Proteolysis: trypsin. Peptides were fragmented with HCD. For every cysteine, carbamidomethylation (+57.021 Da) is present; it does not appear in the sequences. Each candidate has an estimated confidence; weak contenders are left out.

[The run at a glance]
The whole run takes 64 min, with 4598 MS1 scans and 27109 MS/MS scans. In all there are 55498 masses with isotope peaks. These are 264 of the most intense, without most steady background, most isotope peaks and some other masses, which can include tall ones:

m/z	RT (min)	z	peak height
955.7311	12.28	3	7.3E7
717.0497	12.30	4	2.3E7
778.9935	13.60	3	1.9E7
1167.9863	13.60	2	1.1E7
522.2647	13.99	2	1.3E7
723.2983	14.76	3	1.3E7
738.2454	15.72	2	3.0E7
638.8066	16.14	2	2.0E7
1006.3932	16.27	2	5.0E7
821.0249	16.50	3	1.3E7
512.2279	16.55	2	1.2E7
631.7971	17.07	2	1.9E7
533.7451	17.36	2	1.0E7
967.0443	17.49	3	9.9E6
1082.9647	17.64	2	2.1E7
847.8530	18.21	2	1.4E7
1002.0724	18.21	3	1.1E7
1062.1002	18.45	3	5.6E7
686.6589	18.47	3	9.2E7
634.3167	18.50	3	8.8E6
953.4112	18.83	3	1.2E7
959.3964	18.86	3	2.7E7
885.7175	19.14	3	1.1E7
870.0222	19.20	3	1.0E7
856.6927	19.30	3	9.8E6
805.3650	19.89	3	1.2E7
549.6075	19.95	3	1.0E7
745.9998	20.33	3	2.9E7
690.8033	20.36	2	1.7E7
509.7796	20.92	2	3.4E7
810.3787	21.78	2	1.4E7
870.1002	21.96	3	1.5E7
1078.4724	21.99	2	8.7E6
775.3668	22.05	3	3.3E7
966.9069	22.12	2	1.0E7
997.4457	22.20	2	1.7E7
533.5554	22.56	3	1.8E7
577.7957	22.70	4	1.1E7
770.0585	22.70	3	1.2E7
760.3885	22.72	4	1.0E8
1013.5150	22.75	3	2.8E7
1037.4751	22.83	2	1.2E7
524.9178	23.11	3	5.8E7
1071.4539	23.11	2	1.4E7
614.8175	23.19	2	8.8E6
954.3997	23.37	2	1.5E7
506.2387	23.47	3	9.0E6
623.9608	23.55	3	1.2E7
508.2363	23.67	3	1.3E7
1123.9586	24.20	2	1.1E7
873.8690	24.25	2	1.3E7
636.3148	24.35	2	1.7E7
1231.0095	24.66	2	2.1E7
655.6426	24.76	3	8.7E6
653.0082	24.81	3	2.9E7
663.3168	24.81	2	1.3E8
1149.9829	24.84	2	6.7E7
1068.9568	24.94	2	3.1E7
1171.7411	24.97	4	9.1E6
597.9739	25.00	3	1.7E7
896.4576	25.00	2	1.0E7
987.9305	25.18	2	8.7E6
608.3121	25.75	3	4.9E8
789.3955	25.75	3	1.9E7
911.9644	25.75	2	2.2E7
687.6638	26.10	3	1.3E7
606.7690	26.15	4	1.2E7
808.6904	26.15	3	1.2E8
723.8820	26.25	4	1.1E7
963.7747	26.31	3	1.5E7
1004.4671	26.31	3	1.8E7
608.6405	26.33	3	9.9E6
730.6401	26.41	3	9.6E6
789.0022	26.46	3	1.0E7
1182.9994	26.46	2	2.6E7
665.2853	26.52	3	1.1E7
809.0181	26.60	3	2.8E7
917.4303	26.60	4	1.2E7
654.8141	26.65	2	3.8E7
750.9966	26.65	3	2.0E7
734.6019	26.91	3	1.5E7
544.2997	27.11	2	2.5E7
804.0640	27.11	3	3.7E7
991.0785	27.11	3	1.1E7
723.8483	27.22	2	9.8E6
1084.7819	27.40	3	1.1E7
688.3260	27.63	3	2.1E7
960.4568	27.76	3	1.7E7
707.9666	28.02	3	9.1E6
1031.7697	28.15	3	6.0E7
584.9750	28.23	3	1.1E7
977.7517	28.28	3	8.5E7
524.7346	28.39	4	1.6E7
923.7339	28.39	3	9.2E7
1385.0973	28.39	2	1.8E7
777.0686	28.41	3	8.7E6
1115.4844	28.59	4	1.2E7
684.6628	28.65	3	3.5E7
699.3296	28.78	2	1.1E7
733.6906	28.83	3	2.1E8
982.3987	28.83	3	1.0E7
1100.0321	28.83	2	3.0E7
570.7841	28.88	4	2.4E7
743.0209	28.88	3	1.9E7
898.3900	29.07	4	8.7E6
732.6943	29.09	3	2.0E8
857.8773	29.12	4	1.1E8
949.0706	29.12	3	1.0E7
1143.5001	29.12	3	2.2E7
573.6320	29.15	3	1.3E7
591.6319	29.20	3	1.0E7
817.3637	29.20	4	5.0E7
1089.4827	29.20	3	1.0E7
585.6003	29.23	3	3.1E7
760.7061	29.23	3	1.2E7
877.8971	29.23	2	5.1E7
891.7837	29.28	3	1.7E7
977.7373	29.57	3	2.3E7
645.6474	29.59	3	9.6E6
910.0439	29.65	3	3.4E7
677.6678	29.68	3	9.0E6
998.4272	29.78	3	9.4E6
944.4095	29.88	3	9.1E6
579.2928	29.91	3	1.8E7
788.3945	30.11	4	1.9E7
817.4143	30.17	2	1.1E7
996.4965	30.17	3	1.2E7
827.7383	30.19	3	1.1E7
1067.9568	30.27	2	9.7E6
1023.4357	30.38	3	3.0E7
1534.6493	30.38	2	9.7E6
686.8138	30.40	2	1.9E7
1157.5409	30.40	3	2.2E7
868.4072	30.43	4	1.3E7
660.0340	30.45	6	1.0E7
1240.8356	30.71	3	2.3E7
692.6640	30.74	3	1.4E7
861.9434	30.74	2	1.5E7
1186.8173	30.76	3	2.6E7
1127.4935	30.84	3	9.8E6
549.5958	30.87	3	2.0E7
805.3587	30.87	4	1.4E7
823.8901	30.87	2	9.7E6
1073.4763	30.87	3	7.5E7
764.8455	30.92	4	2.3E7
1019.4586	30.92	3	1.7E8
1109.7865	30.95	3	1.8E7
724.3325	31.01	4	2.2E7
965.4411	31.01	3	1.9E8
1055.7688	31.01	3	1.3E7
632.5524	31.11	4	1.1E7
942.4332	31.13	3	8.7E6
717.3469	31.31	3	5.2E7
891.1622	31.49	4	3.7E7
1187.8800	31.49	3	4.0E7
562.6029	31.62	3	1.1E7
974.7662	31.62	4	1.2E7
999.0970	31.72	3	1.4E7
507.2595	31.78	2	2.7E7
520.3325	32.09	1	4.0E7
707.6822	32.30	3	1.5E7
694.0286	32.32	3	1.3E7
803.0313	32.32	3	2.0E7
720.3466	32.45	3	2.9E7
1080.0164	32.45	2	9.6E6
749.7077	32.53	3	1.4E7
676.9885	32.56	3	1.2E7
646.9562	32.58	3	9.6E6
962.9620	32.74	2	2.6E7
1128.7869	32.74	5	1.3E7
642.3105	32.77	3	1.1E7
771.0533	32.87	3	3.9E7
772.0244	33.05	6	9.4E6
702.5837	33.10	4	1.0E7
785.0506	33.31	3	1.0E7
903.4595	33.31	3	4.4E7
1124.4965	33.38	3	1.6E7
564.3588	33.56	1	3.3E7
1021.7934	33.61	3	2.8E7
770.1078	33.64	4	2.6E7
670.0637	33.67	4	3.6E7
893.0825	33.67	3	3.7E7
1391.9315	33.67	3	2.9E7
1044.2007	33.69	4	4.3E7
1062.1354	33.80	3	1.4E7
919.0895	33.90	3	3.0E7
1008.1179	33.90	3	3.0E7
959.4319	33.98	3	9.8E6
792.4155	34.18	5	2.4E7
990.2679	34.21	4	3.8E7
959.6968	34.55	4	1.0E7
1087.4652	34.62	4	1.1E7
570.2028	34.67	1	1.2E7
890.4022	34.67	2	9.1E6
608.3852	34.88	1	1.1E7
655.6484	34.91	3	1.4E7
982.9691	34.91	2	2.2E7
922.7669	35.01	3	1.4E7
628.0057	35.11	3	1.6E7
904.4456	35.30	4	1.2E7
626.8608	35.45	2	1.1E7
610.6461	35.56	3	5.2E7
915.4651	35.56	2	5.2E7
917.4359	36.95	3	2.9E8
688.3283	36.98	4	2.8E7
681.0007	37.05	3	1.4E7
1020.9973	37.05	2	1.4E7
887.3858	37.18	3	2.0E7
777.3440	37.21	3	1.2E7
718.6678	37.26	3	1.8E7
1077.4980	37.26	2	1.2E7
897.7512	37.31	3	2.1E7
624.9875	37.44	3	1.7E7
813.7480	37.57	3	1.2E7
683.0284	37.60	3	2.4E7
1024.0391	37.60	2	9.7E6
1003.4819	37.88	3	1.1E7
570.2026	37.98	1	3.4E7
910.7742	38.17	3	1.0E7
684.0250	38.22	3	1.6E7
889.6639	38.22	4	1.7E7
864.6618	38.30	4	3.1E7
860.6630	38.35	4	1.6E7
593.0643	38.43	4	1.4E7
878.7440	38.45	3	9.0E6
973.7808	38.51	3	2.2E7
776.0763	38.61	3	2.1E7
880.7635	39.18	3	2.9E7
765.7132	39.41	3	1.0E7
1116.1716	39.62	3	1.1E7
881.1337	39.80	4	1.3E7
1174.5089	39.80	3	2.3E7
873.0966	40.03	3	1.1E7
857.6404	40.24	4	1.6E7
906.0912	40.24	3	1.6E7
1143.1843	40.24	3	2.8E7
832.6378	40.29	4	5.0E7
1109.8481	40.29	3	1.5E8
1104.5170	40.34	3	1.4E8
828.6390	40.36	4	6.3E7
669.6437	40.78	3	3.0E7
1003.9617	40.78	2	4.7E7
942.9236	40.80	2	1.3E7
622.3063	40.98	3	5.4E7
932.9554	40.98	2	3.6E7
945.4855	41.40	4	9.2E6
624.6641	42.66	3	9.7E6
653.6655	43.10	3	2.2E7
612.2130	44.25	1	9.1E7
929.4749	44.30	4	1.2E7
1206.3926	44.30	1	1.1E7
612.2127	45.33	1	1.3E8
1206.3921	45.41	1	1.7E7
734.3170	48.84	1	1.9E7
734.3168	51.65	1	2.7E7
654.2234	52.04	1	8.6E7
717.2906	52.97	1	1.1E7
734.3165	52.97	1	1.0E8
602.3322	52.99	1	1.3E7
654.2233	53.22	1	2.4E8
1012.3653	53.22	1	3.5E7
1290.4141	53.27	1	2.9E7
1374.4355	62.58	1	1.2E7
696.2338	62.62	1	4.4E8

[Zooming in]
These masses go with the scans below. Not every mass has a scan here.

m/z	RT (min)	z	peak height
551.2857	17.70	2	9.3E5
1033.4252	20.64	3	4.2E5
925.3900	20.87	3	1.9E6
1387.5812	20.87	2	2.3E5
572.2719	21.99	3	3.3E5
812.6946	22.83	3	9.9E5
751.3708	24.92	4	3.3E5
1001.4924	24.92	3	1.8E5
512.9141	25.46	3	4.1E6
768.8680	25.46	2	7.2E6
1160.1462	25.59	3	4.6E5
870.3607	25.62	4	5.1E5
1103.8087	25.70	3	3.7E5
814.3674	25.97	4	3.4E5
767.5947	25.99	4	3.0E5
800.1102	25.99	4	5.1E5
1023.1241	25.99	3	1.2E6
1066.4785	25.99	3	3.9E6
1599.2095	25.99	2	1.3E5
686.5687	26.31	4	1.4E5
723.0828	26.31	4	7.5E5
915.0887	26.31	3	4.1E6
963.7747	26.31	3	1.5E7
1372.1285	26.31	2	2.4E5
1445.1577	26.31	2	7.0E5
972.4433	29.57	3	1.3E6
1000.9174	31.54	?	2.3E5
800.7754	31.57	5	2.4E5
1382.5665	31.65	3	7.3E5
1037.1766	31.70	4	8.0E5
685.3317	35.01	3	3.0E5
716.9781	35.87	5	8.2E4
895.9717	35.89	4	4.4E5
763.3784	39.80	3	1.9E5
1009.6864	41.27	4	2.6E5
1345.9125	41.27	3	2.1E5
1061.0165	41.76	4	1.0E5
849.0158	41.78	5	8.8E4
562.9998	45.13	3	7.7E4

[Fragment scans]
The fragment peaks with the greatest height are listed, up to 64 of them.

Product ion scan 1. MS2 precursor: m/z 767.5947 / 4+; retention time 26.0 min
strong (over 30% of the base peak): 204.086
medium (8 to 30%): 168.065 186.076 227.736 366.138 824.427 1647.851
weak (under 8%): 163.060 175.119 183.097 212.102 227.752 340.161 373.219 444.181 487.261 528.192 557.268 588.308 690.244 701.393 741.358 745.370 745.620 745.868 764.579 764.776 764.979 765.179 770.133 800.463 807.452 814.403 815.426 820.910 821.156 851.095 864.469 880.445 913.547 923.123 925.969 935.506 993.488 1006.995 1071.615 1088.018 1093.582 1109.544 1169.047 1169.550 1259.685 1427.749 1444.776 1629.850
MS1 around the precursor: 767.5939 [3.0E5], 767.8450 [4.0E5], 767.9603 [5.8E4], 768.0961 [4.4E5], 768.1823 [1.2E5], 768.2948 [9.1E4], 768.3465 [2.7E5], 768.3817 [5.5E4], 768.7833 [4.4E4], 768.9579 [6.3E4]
Possible peptides:
1) AN[Glycan:HexNAc4Hex5]STGTLVITNPTR 90%
Peak annotations:
  168.065 oxonium HexNAc-2H2O
  175.119 y1
  186.076 oxonium HexNAc-H2O
  204.086 oxonium HexNAc
  212.102 internal NP
  366.138 oxonium HexHexNAc
  373.219 y3
  487.261 y4
  528.192 oxonium Hex2HexNAc
  588.308 y5
  701.393 y6
  800.463 y7
  824.427 Y1²⁺
  913.547 y8
  925.969 Y2²⁺
  1006.995 Y3²⁺
  1071.615 y10
  1088.018 Y4²⁺
  1169.047 Y5²⁺
  1169.550 Y5²⁺ 13C
  1259.685 y12
  1444.776 Y0
  1647.851 Y1

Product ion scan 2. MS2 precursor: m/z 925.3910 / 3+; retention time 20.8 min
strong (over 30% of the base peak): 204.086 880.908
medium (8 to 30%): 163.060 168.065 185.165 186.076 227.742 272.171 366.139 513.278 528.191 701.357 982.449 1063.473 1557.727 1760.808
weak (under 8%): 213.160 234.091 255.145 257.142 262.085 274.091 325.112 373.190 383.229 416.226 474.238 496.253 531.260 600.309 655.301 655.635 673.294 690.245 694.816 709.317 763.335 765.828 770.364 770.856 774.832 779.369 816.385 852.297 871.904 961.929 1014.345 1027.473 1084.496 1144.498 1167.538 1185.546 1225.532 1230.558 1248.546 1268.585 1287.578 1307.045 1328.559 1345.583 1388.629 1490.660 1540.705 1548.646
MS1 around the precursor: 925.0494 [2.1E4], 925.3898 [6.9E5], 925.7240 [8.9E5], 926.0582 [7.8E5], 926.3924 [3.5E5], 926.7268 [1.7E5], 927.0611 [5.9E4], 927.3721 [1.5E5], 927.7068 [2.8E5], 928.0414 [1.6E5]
Possible peptides:
1) VICTGPN[Glycan:HexNAc2Hex5]DTSPGSPR 90%
Peak annotations:
  168.065 oxonium HexNAc-2H2O
  185.165 a2
  186.076 oxonium HexNAc-H2O
  204.086 oxonium HexNAc
  213.160 b2
  234.091 internal CT-CO
  255.145 y2-NH3
  257.142 y5²⁺
  262.085 internal CT
  272.171 y2
  366.139 oxonium HexHexNAc
  373.190 b3
  416.226 y4
  474.238 b4
  496.253 y5-NH3
  513.278 y5
  528.191 oxonium Hex2HexNAc
  531.260 b5
  600.309 y6
  655.301 Y2³⁺
  655.635 Y2³⁺ 13C
  673.294 y13²⁺
  701.357 y7
  709.317 Y3³⁺
  763.335 Y4³⁺
  779.369 Y0²⁺
  816.385 y8
  880.908 Y1²⁺
  982.449 Y2²⁺
  1027.473 y10
  1063.473 Y3²⁺
  1084.496 y11
  1144.498 Y4²⁺
  1167.538 y12-H2O
  1185.546 y12
  1225.532 Y5²⁺
  1328.559 y13-NH3
  1345.583 y13
  1557.727 Y0
  1760.808 Y1

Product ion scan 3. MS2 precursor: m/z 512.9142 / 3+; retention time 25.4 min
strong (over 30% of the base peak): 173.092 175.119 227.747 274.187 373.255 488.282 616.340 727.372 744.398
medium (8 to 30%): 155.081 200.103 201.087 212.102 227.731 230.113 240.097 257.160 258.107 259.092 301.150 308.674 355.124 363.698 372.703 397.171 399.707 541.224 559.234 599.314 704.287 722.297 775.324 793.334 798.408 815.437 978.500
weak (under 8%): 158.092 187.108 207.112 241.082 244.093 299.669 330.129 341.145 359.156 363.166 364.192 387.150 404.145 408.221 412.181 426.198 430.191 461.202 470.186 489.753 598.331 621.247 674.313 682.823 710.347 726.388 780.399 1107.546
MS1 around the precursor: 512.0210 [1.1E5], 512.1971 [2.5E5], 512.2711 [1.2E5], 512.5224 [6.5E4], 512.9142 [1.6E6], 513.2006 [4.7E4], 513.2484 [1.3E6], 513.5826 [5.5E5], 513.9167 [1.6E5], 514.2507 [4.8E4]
Possible peptides:
1) ATGAEEYAQQDVVR 99%
Peak annotations:
  155.081 b2-H2O
  158.092 y1-NH3
  173.092 b2
  175.119 y1
  200.103 internal AQ
  201.087 internal AE
  212.102 b3-H2O
  230.113 b3
  240.097 internal GAE-H2O
  241.082 internal EE-H2O
  244.093 internal QD
  257.160 y2-NH3
  258.107 internal GAE
  259.092 internal EE
  274.187 y2
  299.669 y5-H2O²⁺
  301.150 b4
  308.674 y5²⁺
  330.129 internal AEE
  359.156 internal TGAE
  363.166 internal YAQ
  363.698 y6-H2O²⁺
  364.192 y6-NH3²⁺
  372.703 y6²⁺
  373.255 y3
  387.150 internal GAEE
  399.707 y7-NH3²⁺
  408.221 y7²⁺
  412.181 b5-H2O
  430.191 b5
  488.282 y4
  489.753 y8²⁺
  541.224 b6-H2O
  559.234 b6
  598.331 y5-H2O
  599.314 y5-NH3
  616.340 y5
  674.313 y12-NH3²⁺
  682.823 y12²⁺
  704.287 b7-H2O
  722.297 b7
  726.388 y6-H2O
  727.372 y6-NH3
  744.398 y6
  775.324 b8-H2O
  793.334 b8
  798.408 y7-NH3
  815.437 y7
  978.500 y8
  1107.546 y9

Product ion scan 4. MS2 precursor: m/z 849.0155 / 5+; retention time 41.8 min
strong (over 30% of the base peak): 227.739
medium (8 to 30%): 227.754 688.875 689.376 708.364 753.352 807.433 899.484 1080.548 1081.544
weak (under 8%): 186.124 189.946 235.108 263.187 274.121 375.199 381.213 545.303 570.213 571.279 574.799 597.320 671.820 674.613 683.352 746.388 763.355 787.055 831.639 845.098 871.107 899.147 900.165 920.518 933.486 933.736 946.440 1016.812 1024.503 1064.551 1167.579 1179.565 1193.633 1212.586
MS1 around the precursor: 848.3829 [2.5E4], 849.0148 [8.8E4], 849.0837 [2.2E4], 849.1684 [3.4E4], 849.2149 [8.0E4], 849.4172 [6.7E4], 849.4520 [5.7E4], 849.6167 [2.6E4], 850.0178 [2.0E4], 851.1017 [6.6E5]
Possible peptides:
1) VPTHIVDYSEAEQSDEQLHQEISQANVICIVYAVNNK 90%
Peak annotations:
  375.199 y3
  545.303 y5
  571.279 b10²⁺
  597.320 y10²⁺
  708.364 y6
  807.433 y7
  920.518 y8
  1016.812 b27³⁺
  1080.548 y9
  1081.544 y9 13C
  1193.633 y10
  1212.586 b11

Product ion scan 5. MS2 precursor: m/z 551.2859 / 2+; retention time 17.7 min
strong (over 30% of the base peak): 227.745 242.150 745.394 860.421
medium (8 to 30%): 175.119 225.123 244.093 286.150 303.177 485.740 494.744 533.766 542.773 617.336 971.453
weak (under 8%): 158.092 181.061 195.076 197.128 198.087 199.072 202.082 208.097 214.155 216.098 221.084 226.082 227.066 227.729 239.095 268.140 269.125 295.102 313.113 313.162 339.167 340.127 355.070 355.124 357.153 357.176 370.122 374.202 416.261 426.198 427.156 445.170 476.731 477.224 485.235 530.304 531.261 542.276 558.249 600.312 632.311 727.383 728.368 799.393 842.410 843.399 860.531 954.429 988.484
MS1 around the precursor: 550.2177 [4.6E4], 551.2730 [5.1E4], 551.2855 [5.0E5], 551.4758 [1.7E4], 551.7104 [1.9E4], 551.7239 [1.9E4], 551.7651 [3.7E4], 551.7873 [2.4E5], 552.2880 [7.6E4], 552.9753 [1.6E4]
Possible peptides:
1) LQDQSNIQR 99%
Peak annotations:
  158.092 y1-NH3
  175.119 y1
  198.087 internal QS-H2O
  202.082 internal SN
  214.155 a2
  216.098 internal QS
  225.123 b2-NH3
  242.150 b2
  244.093 internal QD
  286.150 y2-NH3
  303.177 y2
  339.167 b3-H2O
  357.176 b3
  416.261 y3
  445.170 internal DQSN
  485.235 b4
  485.740 y8-H2O²⁺
  494.744 y8²⁺
  530.304 y4
  542.276 parent-H2O²⁺
  542.773 parent-NH3²⁺
  600.312 y5-NH3
  617.336 y5
  727.383 y6-H2O
  728.368 y6-NH3
  745.394 y6
  799.393 b7
  842.410 y7-H2O
  843.399 y7-NH3
  860.421 y7
  971.453 y8-NH3
  988.484 y8

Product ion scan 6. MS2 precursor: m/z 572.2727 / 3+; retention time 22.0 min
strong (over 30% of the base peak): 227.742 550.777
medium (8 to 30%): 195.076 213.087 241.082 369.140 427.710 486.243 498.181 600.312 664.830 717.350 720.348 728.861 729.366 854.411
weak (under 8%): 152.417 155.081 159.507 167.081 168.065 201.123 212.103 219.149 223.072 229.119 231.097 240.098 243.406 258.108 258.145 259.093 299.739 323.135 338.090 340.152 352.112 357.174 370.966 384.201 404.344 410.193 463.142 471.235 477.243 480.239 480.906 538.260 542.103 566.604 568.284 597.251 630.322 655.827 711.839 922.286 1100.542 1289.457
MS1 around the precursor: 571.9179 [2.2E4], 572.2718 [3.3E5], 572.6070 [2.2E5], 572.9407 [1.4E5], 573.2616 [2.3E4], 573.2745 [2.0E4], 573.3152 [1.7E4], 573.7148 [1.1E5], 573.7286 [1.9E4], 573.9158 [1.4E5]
Possible peptides:
1) EEQEVFVHSGPNSQK 99%
Peak annotations:
  155.081 internal GP
  201.123 internal EV-CO
  212.103 internal PN
  229.119 internal EV
  231.097 a2
  240.098 internal EQ-H2O
  241.082 b2-H2O
  258.108 internal EQ
  258.145 y2-NH3
  259.093 b2
  357.174 internal QEV
  369.140 b3-H2O
  384.201 internal FVH
  427.710 y8²⁺
  471.235 internal FVHS
  477.243 y9²⁺
  486.243 y13³⁺
  498.181 b4-H2O
  550.777 y10²⁺
  566.604 parent-NH3³⁺
  597.251 b5-H2O
  600.312 y11²⁺
  630.322 y6
  655.827 y12-H2O²⁺
  664.830 y12²⁺
  717.350 y7
  720.348 y13-NH3²⁺
  728.861 y13²⁺
  729.366 y13²⁺ 13C
  854.411 y8
  1100.542 y10

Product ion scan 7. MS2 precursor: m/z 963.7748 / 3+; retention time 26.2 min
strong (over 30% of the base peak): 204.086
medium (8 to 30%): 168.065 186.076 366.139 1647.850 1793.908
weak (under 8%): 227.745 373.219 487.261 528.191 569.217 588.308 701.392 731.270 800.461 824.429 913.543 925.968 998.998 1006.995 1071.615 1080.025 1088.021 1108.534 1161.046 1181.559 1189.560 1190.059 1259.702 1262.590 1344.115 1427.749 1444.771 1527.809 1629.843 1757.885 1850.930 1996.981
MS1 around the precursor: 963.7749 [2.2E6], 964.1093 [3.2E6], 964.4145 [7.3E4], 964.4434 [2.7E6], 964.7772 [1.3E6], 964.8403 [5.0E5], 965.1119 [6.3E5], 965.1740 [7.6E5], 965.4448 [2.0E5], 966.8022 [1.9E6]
Possible peptides:
1) AN[Glycan:HexNAc4Hex3Fuc1]STGTLVITNPTR 90%
Peak annotations:
  168.065 oxonium HexNAc-2H2O
  186.076 oxonium HexNAc-H2O
  204.086 oxonium HexNAc
  366.139 oxonium HexHexNAc
  373.219 y3
  487.261 y4
  528.191 oxonium Hex2HexNAc
  588.308 y5
  701.392 y6
  800.461 y7
  824.429 Y1²⁺
  913.543 y8
  925.968 Y2²⁺
  998.998 Y2+Fuc²⁺
  1006.995 Y3²⁺
  1071.615 y10
  1088.021 Y4²⁺
  1259.702 y12
  1444.771 Y0
  1647.850 Y1
  1793.908 Y1+Fuc
  1850.930 Y2
  1996.981 Y2+Fuc

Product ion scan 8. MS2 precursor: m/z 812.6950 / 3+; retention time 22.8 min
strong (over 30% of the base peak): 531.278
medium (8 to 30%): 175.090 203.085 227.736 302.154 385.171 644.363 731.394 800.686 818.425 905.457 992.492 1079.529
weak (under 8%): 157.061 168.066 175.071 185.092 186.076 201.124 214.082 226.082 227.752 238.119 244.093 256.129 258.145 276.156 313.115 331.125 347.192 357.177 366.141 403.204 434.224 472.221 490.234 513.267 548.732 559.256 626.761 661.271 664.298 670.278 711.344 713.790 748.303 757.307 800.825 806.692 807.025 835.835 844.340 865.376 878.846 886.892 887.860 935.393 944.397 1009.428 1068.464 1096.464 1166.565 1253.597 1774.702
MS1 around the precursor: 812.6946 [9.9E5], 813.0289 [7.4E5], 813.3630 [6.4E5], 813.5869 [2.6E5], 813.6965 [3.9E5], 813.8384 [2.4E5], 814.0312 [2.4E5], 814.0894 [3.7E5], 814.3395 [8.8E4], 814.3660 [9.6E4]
Possible peptides:
1) MAVTSSSGGSSGSSSSSSSSSIPSAEK 99%
Peak annotations:
  157.061 internal SS-H2O
  175.071 internal SS
  175.090 a2
  185.092 internal PS
  201.124 internal VT
  203.085 b2
  238.119 internal PSA-H2O
  256.129 internal PSA
  258.145 y2-H2O
  276.156 y2
  302.154 b3
  347.192 y3
  385.171 internal PSAE
  403.204 b4
  434.224 y4
  472.221 b5-H2O
  490.234 b5
  513.267 y5-H2O
  531.278 y5
  559.256 b6-H2O
  644.363 y6
  664.298 b7
  731.394 y7
  806.692 parent-H2O³⁺
  807.025 parent-NH3³⁺
  818.425 y8
  865.376 b10
  886.892 y20²⁺
  905.457 y9
  992.492 y10
  1009.428 b12
  1068.464 a13
  1079.529 y11
  1096.464 b13
  1166.565 y12
  1253.597 y13
  1774.702 b21-H2O

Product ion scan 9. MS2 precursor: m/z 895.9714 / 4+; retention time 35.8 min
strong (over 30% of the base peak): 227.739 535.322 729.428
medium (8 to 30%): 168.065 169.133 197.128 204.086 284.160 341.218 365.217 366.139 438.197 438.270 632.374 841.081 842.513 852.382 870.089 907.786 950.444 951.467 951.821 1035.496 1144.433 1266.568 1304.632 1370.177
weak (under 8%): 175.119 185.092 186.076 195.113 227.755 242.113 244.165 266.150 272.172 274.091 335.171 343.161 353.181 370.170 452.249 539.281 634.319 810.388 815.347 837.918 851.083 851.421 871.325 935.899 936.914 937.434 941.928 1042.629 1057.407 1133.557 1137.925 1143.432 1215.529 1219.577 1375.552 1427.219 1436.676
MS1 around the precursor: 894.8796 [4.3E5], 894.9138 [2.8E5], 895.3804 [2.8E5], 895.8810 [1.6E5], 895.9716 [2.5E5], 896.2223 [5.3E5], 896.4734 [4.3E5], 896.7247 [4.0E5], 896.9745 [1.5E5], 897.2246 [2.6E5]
Possible peptides:
1) AVPSGQSQTGAVTHDPPQDPVPVSSVSLIPPPPPPK 90%
Peak annotations:
  169.133 internal VP-CO
  185.092 internal PS
  195.113 internal PP
  197.128 internal VP
  242.113 internal PSG
  244.165 y2
  266.150 internal VPS-H2O
  284.160 internal VPS
  341.218 y3
  365.217 y7²⁺
  370.170 internal PSGQ
  438.197 internal DPPQ
  438.270 y4
  535.322 y5
  632.374 y6
  634.319 internal PPQDPV
  729.428 y7
  842.513 y8
  937.434 b19²⁺
  1035.496 b21²⁺
  1042.629 y10
  1133.557 b23²⁺
  1370.177 b28²⁺
  1436.676 b15

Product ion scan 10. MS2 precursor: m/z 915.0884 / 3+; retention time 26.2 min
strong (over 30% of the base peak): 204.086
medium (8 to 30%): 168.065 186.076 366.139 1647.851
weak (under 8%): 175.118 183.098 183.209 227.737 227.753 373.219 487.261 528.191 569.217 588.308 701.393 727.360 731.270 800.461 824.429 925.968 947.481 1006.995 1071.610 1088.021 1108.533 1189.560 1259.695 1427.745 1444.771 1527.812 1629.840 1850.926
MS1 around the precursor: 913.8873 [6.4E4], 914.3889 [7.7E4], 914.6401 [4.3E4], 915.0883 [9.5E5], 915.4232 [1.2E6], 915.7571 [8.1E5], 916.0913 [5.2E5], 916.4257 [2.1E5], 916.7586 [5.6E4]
Possible peptides:
1) AN[Glycan:HexNAc4Hex3]STGTLVITNPTR 90%
Peak annotations:
  168.065 oxonium HexNAc-2H2O
  175.118 y1
  186.076 oxonium HexNAc-H2O
  204.086 oxonium HexNAc
  366.139 oxonium HexHexNAc
  373.219 y3
  487.261 y4
  528.191 oxonium Hex2HexNAc
  588.308 y5
  701.393 y6
  727.360 b8-NH3
  800.461 y7
  824.429 Y1²⁺
  925.968 Y2²⁺
  1006.995 Y3²⁺
  1071.610 y10
  1088.021 Y4²⁺
  1259.695 y12
  1444.771 Y0
  1647.851 Y1
  1850.926 Y2

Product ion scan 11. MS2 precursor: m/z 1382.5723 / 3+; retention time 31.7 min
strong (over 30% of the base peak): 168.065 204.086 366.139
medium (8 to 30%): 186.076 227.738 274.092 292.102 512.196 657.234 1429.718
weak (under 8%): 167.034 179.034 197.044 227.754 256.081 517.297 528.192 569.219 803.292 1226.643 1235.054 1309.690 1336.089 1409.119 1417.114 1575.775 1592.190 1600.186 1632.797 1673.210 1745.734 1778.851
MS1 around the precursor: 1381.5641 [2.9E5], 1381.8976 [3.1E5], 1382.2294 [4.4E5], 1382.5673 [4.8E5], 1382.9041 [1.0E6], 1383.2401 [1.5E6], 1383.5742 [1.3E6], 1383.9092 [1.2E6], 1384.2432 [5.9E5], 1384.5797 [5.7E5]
Possible peptides: no confident match

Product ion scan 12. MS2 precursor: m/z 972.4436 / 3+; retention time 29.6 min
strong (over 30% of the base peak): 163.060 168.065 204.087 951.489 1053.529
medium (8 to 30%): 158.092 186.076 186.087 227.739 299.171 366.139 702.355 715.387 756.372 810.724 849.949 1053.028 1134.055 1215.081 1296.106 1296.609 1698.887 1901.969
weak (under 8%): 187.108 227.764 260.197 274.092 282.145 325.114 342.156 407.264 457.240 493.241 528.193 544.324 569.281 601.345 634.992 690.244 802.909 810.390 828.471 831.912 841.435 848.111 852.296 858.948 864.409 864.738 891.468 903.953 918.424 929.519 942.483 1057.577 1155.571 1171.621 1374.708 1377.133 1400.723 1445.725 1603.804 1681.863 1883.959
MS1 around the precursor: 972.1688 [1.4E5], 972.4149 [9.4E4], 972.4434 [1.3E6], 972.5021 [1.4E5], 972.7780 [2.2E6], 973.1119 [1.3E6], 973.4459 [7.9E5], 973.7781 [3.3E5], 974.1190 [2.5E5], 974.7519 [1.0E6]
Possible peptides:
1) NALGTANQTINGHFLK with an N-glycan of about 1216 Da, composition not settled 90%
Peak annotations:
  158.092 a2
  168.065 oxonium HexNAc-2H2O
  186.076 oxonium HexNAc-H2O
  186.087 b2
  204.087 oxonium HexNAc
  260.197 y2
  282.145 b3-NH3
  299.171 b3
  342.156 internal GHF
  366.139 oxonium HexHexNAc
  407.264 y3
  457.240 b5
  528.193 oxonium Hex2HexNAc
  544.324 y4
  601.345 y5
  702.355 Y2³⁺
  715.387 y6
  756.372 Y3³⁺
  810.390 Y4³⁺
  810.724 Y4³⁺ 13C
  828.471 y7
  849.949 Y0²⁺
  864.409 Y5³⁺
  864.738 Y5³⁺ 13C
  929.519 y8
  951.489 Y1²⁺
  1053.028 Y2²⁺
  1053.529 Y2²⁺ 13C
  1057.577 y9
  1134.055 Y3²⁺
  1155.571 b12
  1171.621 y10
  1215.081 Y4²⁺
  1296.106 Y5²⁺
  1296.609 Y5²⁺ 13C
  1400.723 y13
  1698.887 Y0
  1901.969 Y1

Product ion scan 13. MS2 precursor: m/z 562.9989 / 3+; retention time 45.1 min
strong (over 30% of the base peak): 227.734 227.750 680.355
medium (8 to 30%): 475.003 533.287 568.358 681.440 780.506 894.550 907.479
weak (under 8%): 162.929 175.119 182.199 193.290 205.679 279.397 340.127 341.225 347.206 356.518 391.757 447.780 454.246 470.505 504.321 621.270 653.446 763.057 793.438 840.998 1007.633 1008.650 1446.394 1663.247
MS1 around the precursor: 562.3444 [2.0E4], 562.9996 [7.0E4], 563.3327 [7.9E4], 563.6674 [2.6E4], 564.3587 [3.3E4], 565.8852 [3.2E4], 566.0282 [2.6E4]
Possible peptides:
1) RVQAILVNIFGGIMR 99%
Peak annotations:
  175.119 y1
  341.225 b6²⁺
  447.780 b8²⁺
  454.246 y8²⁺
  504.321 b9²⁺
  533.287 y5
  568.358 b5
  653.446 a6
  680.355 y6
  681.440 b6
  780.506 b7
  793.438 y7
  894.550 b8
  907.479 y8
  1007.633 b9

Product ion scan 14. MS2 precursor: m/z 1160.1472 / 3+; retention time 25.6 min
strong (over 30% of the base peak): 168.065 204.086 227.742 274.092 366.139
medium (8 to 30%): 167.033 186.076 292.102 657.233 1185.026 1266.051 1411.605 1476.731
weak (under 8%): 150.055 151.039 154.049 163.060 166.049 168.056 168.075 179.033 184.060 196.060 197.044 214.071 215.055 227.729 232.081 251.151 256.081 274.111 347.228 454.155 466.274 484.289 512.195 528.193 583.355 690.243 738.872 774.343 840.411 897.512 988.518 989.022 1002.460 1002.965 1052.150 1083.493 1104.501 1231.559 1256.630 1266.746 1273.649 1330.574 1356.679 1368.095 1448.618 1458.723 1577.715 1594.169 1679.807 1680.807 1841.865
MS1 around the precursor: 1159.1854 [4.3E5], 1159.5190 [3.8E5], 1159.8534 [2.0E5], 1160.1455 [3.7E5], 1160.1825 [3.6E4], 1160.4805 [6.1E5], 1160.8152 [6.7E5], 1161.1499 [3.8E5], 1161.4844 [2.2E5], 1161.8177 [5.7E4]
Possible peptides:
1) FNDTNVVHTVK plus an N-glycan near 2205 Da; its composition is open 90%
Peak annotations:
  168.065 oxonium HexNAc-2H2O
  186.076 oxonium HexNAc-H2O
  204.086 oxonium HexNAc
  274.092 oxonium NeuAc-H2O
  292.102 oxonium NeuAc
  347.228 y3
  366.139 oxonium HexHexNAc
  466.274 y4-H2O
  484.289 y4
  528.193 oxonium Hex2HexNAc
  583.355 y5
  657.233 oxonium HexHexNAcNeuAc
  738.872 Y1²⁺
  840.411 Y2²⁺
  897.512 y8
  1002.460 Y4²⁺
  1002.965 Y4²⁺ 13C
  1083.493 Y5²⁺
  1273.649 Y0
  1476.731 Y1
  1679.807 Y2
  1680.807 Y2 13C
  1841.865 Y3

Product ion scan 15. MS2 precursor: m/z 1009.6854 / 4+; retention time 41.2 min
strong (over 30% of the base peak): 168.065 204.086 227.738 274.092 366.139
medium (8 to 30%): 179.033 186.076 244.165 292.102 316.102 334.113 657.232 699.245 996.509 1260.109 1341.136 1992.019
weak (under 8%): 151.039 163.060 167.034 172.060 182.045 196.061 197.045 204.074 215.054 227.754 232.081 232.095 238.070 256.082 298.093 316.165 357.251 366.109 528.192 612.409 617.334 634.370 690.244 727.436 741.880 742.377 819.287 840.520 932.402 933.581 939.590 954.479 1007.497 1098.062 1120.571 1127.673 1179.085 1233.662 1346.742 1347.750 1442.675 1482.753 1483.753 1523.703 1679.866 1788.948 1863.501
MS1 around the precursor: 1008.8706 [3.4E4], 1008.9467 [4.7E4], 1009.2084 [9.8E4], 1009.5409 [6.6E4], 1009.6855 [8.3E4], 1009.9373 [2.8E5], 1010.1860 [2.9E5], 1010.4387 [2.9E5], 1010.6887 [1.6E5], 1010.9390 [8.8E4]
Possible peptides:
1) LDN[Glycan:HexNAc5Hex4NeuAc2]TSMSTVIDGVVLPK as its M+1 isotope 90%
Peak annotations:
  168.065 oxonium HexNAc-2H2O
  186.076 oxonium HexNAc-H2O
  204.086 oxonium HexNAc
  244.165 y2
  274.092 oxonium NeuAc-H2O
  292.102 oxonium NeuAc
  357.251 y3
  366.139 oxonium HexHexNAc
  528.192 oxonium Hex2HexNAc
  612.409 y6
  657.232 oxonium HexHexNAcNeuAc
  727.436 y7
  840.520 y8
  932.402 b9-NH3
  939.590 y9
  996.509 Y1²⁺
  1098.062 Y2²⁺
  1127.673 y11
  1179.085 Y3²⁺
  1260.109 Y4²⁺
  1341.136 Y5²⁺
  1788.948 Y0
  1992.019 Y1

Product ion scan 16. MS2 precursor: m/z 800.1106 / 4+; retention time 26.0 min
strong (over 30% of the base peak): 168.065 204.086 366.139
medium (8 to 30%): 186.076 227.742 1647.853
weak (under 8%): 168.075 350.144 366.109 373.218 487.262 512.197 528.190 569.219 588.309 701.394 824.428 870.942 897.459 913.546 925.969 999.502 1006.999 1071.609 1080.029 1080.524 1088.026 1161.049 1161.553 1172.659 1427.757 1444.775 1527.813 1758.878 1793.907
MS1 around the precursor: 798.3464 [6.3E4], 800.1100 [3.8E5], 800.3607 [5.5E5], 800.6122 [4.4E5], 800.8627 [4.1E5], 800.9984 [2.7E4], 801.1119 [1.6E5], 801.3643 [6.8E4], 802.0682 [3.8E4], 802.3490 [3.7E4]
Possible peptides:
1) ANSTGTLVITNPTR with an N-glycan of about 1753 Da, composition not settled 90%
Peak annotations:
  168.065 oxonium HexNAc-2H2O
  168.075 b2-H2O
  186.076 oxonium HexNAc-H2O
  204.086 oxonium HexNAc
  366.139 oxonium HexHexNAc
  373.218 y3
  487.262 y4
  512.197 oxonium HexHexNAcFuc
  528.190 oxonium Hex2HexNAc
  588.309 y5
  701.394 y6
  824.428 Y1²⁺
  897.459 Y1+Fuc²⁺
  913.546 y8
  925.969 Y2²⁺
  1006.999 Y3²⁺
  1071.609 y10
  1088.026 Y4²⁺
  1172.659 y11
  1444.775 Y0
  1647.853 Y1
  1793.907 Y1+Fuc

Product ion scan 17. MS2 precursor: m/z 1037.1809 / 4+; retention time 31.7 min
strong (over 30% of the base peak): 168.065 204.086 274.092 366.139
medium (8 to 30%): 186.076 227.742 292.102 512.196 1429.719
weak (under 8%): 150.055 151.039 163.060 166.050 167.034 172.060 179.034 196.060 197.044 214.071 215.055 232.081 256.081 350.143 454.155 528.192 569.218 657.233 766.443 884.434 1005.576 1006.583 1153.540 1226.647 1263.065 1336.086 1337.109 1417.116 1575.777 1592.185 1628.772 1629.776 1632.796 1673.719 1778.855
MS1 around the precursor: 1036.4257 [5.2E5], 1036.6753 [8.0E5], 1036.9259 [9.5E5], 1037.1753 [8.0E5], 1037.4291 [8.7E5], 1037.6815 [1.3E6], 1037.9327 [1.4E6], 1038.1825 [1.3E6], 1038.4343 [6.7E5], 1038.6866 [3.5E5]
Possible peptides: unassigned

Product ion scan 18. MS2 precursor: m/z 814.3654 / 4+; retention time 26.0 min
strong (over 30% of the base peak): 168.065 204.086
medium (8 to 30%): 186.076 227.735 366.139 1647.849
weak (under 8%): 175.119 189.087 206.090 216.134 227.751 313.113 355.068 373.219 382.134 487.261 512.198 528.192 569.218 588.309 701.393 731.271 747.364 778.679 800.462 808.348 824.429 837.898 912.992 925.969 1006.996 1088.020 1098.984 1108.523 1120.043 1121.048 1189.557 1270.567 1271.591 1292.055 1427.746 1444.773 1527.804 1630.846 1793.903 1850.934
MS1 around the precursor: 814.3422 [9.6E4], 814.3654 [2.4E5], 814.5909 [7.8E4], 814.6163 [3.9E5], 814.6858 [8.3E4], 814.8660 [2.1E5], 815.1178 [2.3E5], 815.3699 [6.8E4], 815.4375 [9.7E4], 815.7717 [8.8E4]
Possible peptides:
1) AN[Glycan:HexNAc5Hex4Fuc1]STGTLVITNPTR 90%
Peak annotations:
  168.065 oxonium HexNAc-2H2O
  175.119 y1
  186.076 oxonium HexNAc-H2O
  189.087 internal ST
  204.086 oxonium HexNAc
  366.139 oxonium HexHexNAc
  373.219 y3
  487.261 y4
  512.198 oxonium HexHexNAcFuc
  528.192 oxonium Hex2HexNAc
  588.309 y5
  701.393 y6
  800.462 y7
  824.429 Y1²⁺
  925.969 Y2²⁺
  1006.996 Y3²⁺
  1088.020 Y4²⁺
  1444.773 Y0
  1647.849 Y1
  1793.903 Y1+Fuc
  1850.934 Y2

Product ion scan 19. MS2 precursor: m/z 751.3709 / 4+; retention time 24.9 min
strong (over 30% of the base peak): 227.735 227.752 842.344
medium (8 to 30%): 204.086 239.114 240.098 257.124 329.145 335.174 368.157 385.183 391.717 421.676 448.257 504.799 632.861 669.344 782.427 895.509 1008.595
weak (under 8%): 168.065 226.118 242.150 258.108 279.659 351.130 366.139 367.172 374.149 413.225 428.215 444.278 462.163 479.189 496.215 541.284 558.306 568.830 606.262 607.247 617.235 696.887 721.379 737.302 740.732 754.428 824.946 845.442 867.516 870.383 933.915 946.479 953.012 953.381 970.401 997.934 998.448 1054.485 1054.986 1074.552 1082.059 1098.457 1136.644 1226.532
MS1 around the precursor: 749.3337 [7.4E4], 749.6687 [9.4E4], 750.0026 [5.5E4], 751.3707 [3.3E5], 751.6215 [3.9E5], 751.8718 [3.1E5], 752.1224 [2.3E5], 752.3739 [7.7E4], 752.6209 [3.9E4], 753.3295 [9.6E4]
Possible peptides:
1) RQQQQLLIQQQQQQQQQPQQN[Deamidated]HMS 90%
2) RQQQQLLIQQQQQQQQQPQQ[Deamidated]NHMS 10%
The fragments leave the site open.
Peak annotations (best match):
  226.118 internal QP
  242.150 internal QL
  257.124 internal QQ
  335.174 b5²⁺
  374.149 y3
  385.183 internal QQQ
  391.717 b6²⁺
  413.225 b3
  421.676 y7²⁺
  448.257 b7²⁺
  504.799 b8²⁺
  541.284 b4
  568.830 b9²⁺
  606.262 internal PQQN[Deamidated]H
  617.235 y5
  632.861 b10²⁺
  669.344 b5
  696.887 b11²⁺
  737.302 internal PQQN[Deamidated]HM
  754.428 a6
  782.427 b6
  824.946 b13²⁺
  842.344 y7
  867.516 a7
  895.509 b7
  933.915 y15²⁺
  953.012 b15²⁺
  953.381 y8-NH3
  970.401 y8
  997.934 y16²⁺
  1008.595 b8
  1054.485 y17²⁺
  1054.986 y17²⁺ 13C
  1098.457 y9
  1136.644 b9
  1226.532 y10

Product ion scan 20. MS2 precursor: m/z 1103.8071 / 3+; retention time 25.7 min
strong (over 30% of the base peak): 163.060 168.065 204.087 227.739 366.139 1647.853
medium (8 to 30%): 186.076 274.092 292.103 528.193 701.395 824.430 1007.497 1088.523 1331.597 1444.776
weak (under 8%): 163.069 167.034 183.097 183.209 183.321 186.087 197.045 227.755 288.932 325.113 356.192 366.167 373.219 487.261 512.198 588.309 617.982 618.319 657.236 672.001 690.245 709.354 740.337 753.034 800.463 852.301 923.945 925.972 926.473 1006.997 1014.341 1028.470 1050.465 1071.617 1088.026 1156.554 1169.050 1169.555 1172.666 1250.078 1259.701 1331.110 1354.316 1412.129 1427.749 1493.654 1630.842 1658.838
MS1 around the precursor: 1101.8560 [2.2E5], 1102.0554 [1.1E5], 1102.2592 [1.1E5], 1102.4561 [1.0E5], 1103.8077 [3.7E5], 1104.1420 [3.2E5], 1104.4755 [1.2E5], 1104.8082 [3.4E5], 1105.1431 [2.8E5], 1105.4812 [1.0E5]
Possible peptides:
1) ANSTGTLVITNPTR plus an N-glycan near 1865 Da; its composition is open 90%
Peak annotations:
  168.065 oxonium HexNAc-2H2O
  186.076 oxonium HexNAc-H2O
  186.087 b2
  204.087 oxonium HexNAc
  356.192 y3-NH3
  366.139 oxonium HexHexNAc
  373.219 y3
  487.261 y4
  528.193 oxonium Hex2HexNAc
  588.309 y5
  701.395 y6
  800.463 y7
  824.430 Y1²⁺
  925.972 Y2²⁺
  926.473 Y2²⁺ 13C
  1006.997 Y3²⁺
  1007.497 Y3²⁺ 13C
  1071.617 y10
  1088.026 Y4²⁺
  1088.523 Y4²⁺ 13C
  1169.050 Y5²⁺
  1169.555 Y5²⁺ 13C
  1172.666 y11
  1259.701 y12
  1444.776 Y0
  1647.853 Y1

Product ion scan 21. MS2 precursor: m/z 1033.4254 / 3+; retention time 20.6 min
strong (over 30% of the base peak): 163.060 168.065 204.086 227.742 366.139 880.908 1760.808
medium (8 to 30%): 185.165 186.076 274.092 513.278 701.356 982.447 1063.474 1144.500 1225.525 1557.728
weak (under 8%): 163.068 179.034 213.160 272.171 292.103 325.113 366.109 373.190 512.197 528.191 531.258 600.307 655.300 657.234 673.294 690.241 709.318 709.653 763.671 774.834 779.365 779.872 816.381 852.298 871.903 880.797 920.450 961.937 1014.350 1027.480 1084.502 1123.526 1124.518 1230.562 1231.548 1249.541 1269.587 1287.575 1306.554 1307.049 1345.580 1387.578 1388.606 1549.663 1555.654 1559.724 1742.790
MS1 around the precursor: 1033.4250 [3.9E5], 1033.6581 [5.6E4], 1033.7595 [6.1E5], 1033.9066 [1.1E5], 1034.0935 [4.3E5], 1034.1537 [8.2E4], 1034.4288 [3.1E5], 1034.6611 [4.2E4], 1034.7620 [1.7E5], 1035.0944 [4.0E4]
Possible peptides:
1) VICTGPNDTSPGSPR with an N-glycan of about 1541 Da, composition not settled 90%
Peak annotations:
  168.065 oxonium HexNAc-2H2O
  185.165 a2
  186.076 oxonium HexNAc-H2O
  204.086 oxonium HexNAc
  213.160 b2
  272.171 y2
  366.139 oxonium HexHexNAc
  373.190 b3
  513.278 y5
  528.191 oxonium Hex2HexNAc
  531.258 b5
  600.307 y6
  655.300 Y2³⁺
  673.294 y13²⁺
  701.356 y7
  709.318 Y3³⁺
  709.653 Y3³⁺ 13C
  779.365 Y0²⁺
  779.872 Y0²⁺ 13C
  816.381 y8
  880.908 Y1²⁺
  982.447 Y2²⁺
  1027.480 y10
  1063.474 Y3²⁺
  1084.502 y11
  1144.500 Y4²⁺
  1225.525 Y5²⁺
  1345.580 y13
  1557.728 Y0
  1760.808 Y1

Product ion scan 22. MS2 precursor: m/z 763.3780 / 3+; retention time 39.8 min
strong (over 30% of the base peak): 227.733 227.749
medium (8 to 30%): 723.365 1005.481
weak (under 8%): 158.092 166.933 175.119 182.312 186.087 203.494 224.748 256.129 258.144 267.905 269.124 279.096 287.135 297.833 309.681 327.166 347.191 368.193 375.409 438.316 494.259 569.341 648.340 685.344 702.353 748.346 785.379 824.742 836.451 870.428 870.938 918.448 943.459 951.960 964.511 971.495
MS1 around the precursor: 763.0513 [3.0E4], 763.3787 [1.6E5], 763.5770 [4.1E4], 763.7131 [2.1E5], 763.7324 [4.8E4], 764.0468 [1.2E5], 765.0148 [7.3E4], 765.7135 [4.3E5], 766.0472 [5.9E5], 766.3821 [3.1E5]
Possible peptides:
1) ANTVYGLGFGSEQQLTQFAEK 99%
Peak annotations:
  158.092 a2
  186.087 b2
  258.144 y2-H2O
  269.124 b3-H2O
  287.135 b3
  347.191 y3
  368.193 b4-H2O
  494.259 y4
  723.365 y6
  785.379 y14²⁺
  836.451 y7
  870.428 y16²⁺
  943.459 y17-NH3²⁺
  951.960 y17²⁺
  964.511 y8

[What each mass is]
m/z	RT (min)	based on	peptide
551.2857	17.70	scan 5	LQDQSNIQR
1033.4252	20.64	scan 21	VICTGPNDTSPGSPR, glycosylated (about 1541 Da of glycan, composition uncertain)
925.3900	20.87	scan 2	VICTGPN[Glycan:HexNAc2Hex5]DTSPGSPR
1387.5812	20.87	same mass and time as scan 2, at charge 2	VICTGPN[Glycan:HexNAc2Hex5]DTSPGSPR
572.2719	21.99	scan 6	EEQEVFVHSGPNSQK
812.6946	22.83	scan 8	MAVTSSSGGSSGSSSSSSSSSIPSAEK
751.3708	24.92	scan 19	RQQQQLLIQQQQQQQQQPQQN[Deamidated]HMS (site uncertain)
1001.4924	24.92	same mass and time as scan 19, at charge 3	RQQQQLLIQQQQQQQQQPQQN[Deamidated]HMS (site uncertain)
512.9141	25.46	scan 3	ATGAEEYAQQDVVR
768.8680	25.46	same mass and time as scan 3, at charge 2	ATGAEEYAQQDVVR
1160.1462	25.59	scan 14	FNDTNVVHTVK with an N-glycan of about 2205 Da, composition not settled
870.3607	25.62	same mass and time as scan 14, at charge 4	FNDTNVVHTVK carrying about 2205 Da of N-glycan of unsettled composition
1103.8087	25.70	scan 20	ANSTGTLVITNPTR with an N-glycan of about 1865 Da, composition not settled
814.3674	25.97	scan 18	AN[Glycan:HexNAc5Hex4Fuc1]STGTLVITNPTR
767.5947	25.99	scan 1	AN[Glycan:HexNAc4Hex5]STGTLVITNPTR
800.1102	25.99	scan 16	ANSTGTLVITNPTR plus an N-glycan near 1753 Da; its composition is open
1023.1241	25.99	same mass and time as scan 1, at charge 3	AN[Glycan:HexNAc4Hex5]STGTLVITNPTR
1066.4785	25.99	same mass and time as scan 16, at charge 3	ANSTGTLVITNPTR plus an N-glycan near 1753 Da; its composition is open
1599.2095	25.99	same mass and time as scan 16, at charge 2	ANSTGTLVITNPTR plus an N-glycan near 1753 Da; its composition is open
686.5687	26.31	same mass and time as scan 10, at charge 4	AN[Glycan:HexNAc4Hex3]STGTLVITNPTR
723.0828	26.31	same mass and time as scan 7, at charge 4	AN[Glycan:HexNAc4Hex3Fuc1]STGTLVITNPTR
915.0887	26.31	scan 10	AN[Glycan:HexNAc4Hex3]STGTLVITNPTR
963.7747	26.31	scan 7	AN[Glycan:HexNAc4Hex3Fuc1]STGTLVITNPTR
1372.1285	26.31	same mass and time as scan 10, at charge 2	AN[Glycan:HexNAc4Hex3]STGTLVITNPTR
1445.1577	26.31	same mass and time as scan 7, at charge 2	AN[Glycan:HexNAc4Hex3Fuc1]STGTLVITNPTR
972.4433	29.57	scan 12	NALGTANQTINGHFLK, glycosylated (about 1216 Da of glycan, composition uncertain)
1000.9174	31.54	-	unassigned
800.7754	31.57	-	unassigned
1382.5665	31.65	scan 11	unassigned
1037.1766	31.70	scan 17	unassigned
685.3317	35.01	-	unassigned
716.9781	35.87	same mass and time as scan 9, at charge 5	AVPSGQSQTGAVTHDPPQDPVPVSSVSLIPPPPPPK
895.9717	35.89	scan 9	AVPSGQSQTGAVTHDPPQDPVPVSSVSLIPPPPPPK
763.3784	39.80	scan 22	ANTVYGLGFGSEQQLTQFAEK
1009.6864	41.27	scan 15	LDN[Glycan:HexNAc5Hex4NeuAc2]TSMSTVIDGVVLPK as its M+1 isotope
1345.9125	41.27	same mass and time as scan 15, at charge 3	LDN[Glycan:HexNAc5Hex4NeuAc2]TSMSTVIDGVVLPK as its M+1 isotope
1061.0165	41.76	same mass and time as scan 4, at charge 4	VPTHIVDYSEAEQSDEQLHQEISQANVICIVYAVNNK
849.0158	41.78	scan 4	VPTHIVDYSEAEQSDEQLHQEISQANVICIVYAVNNK
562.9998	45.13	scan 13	RVQAILVNIFGGIMR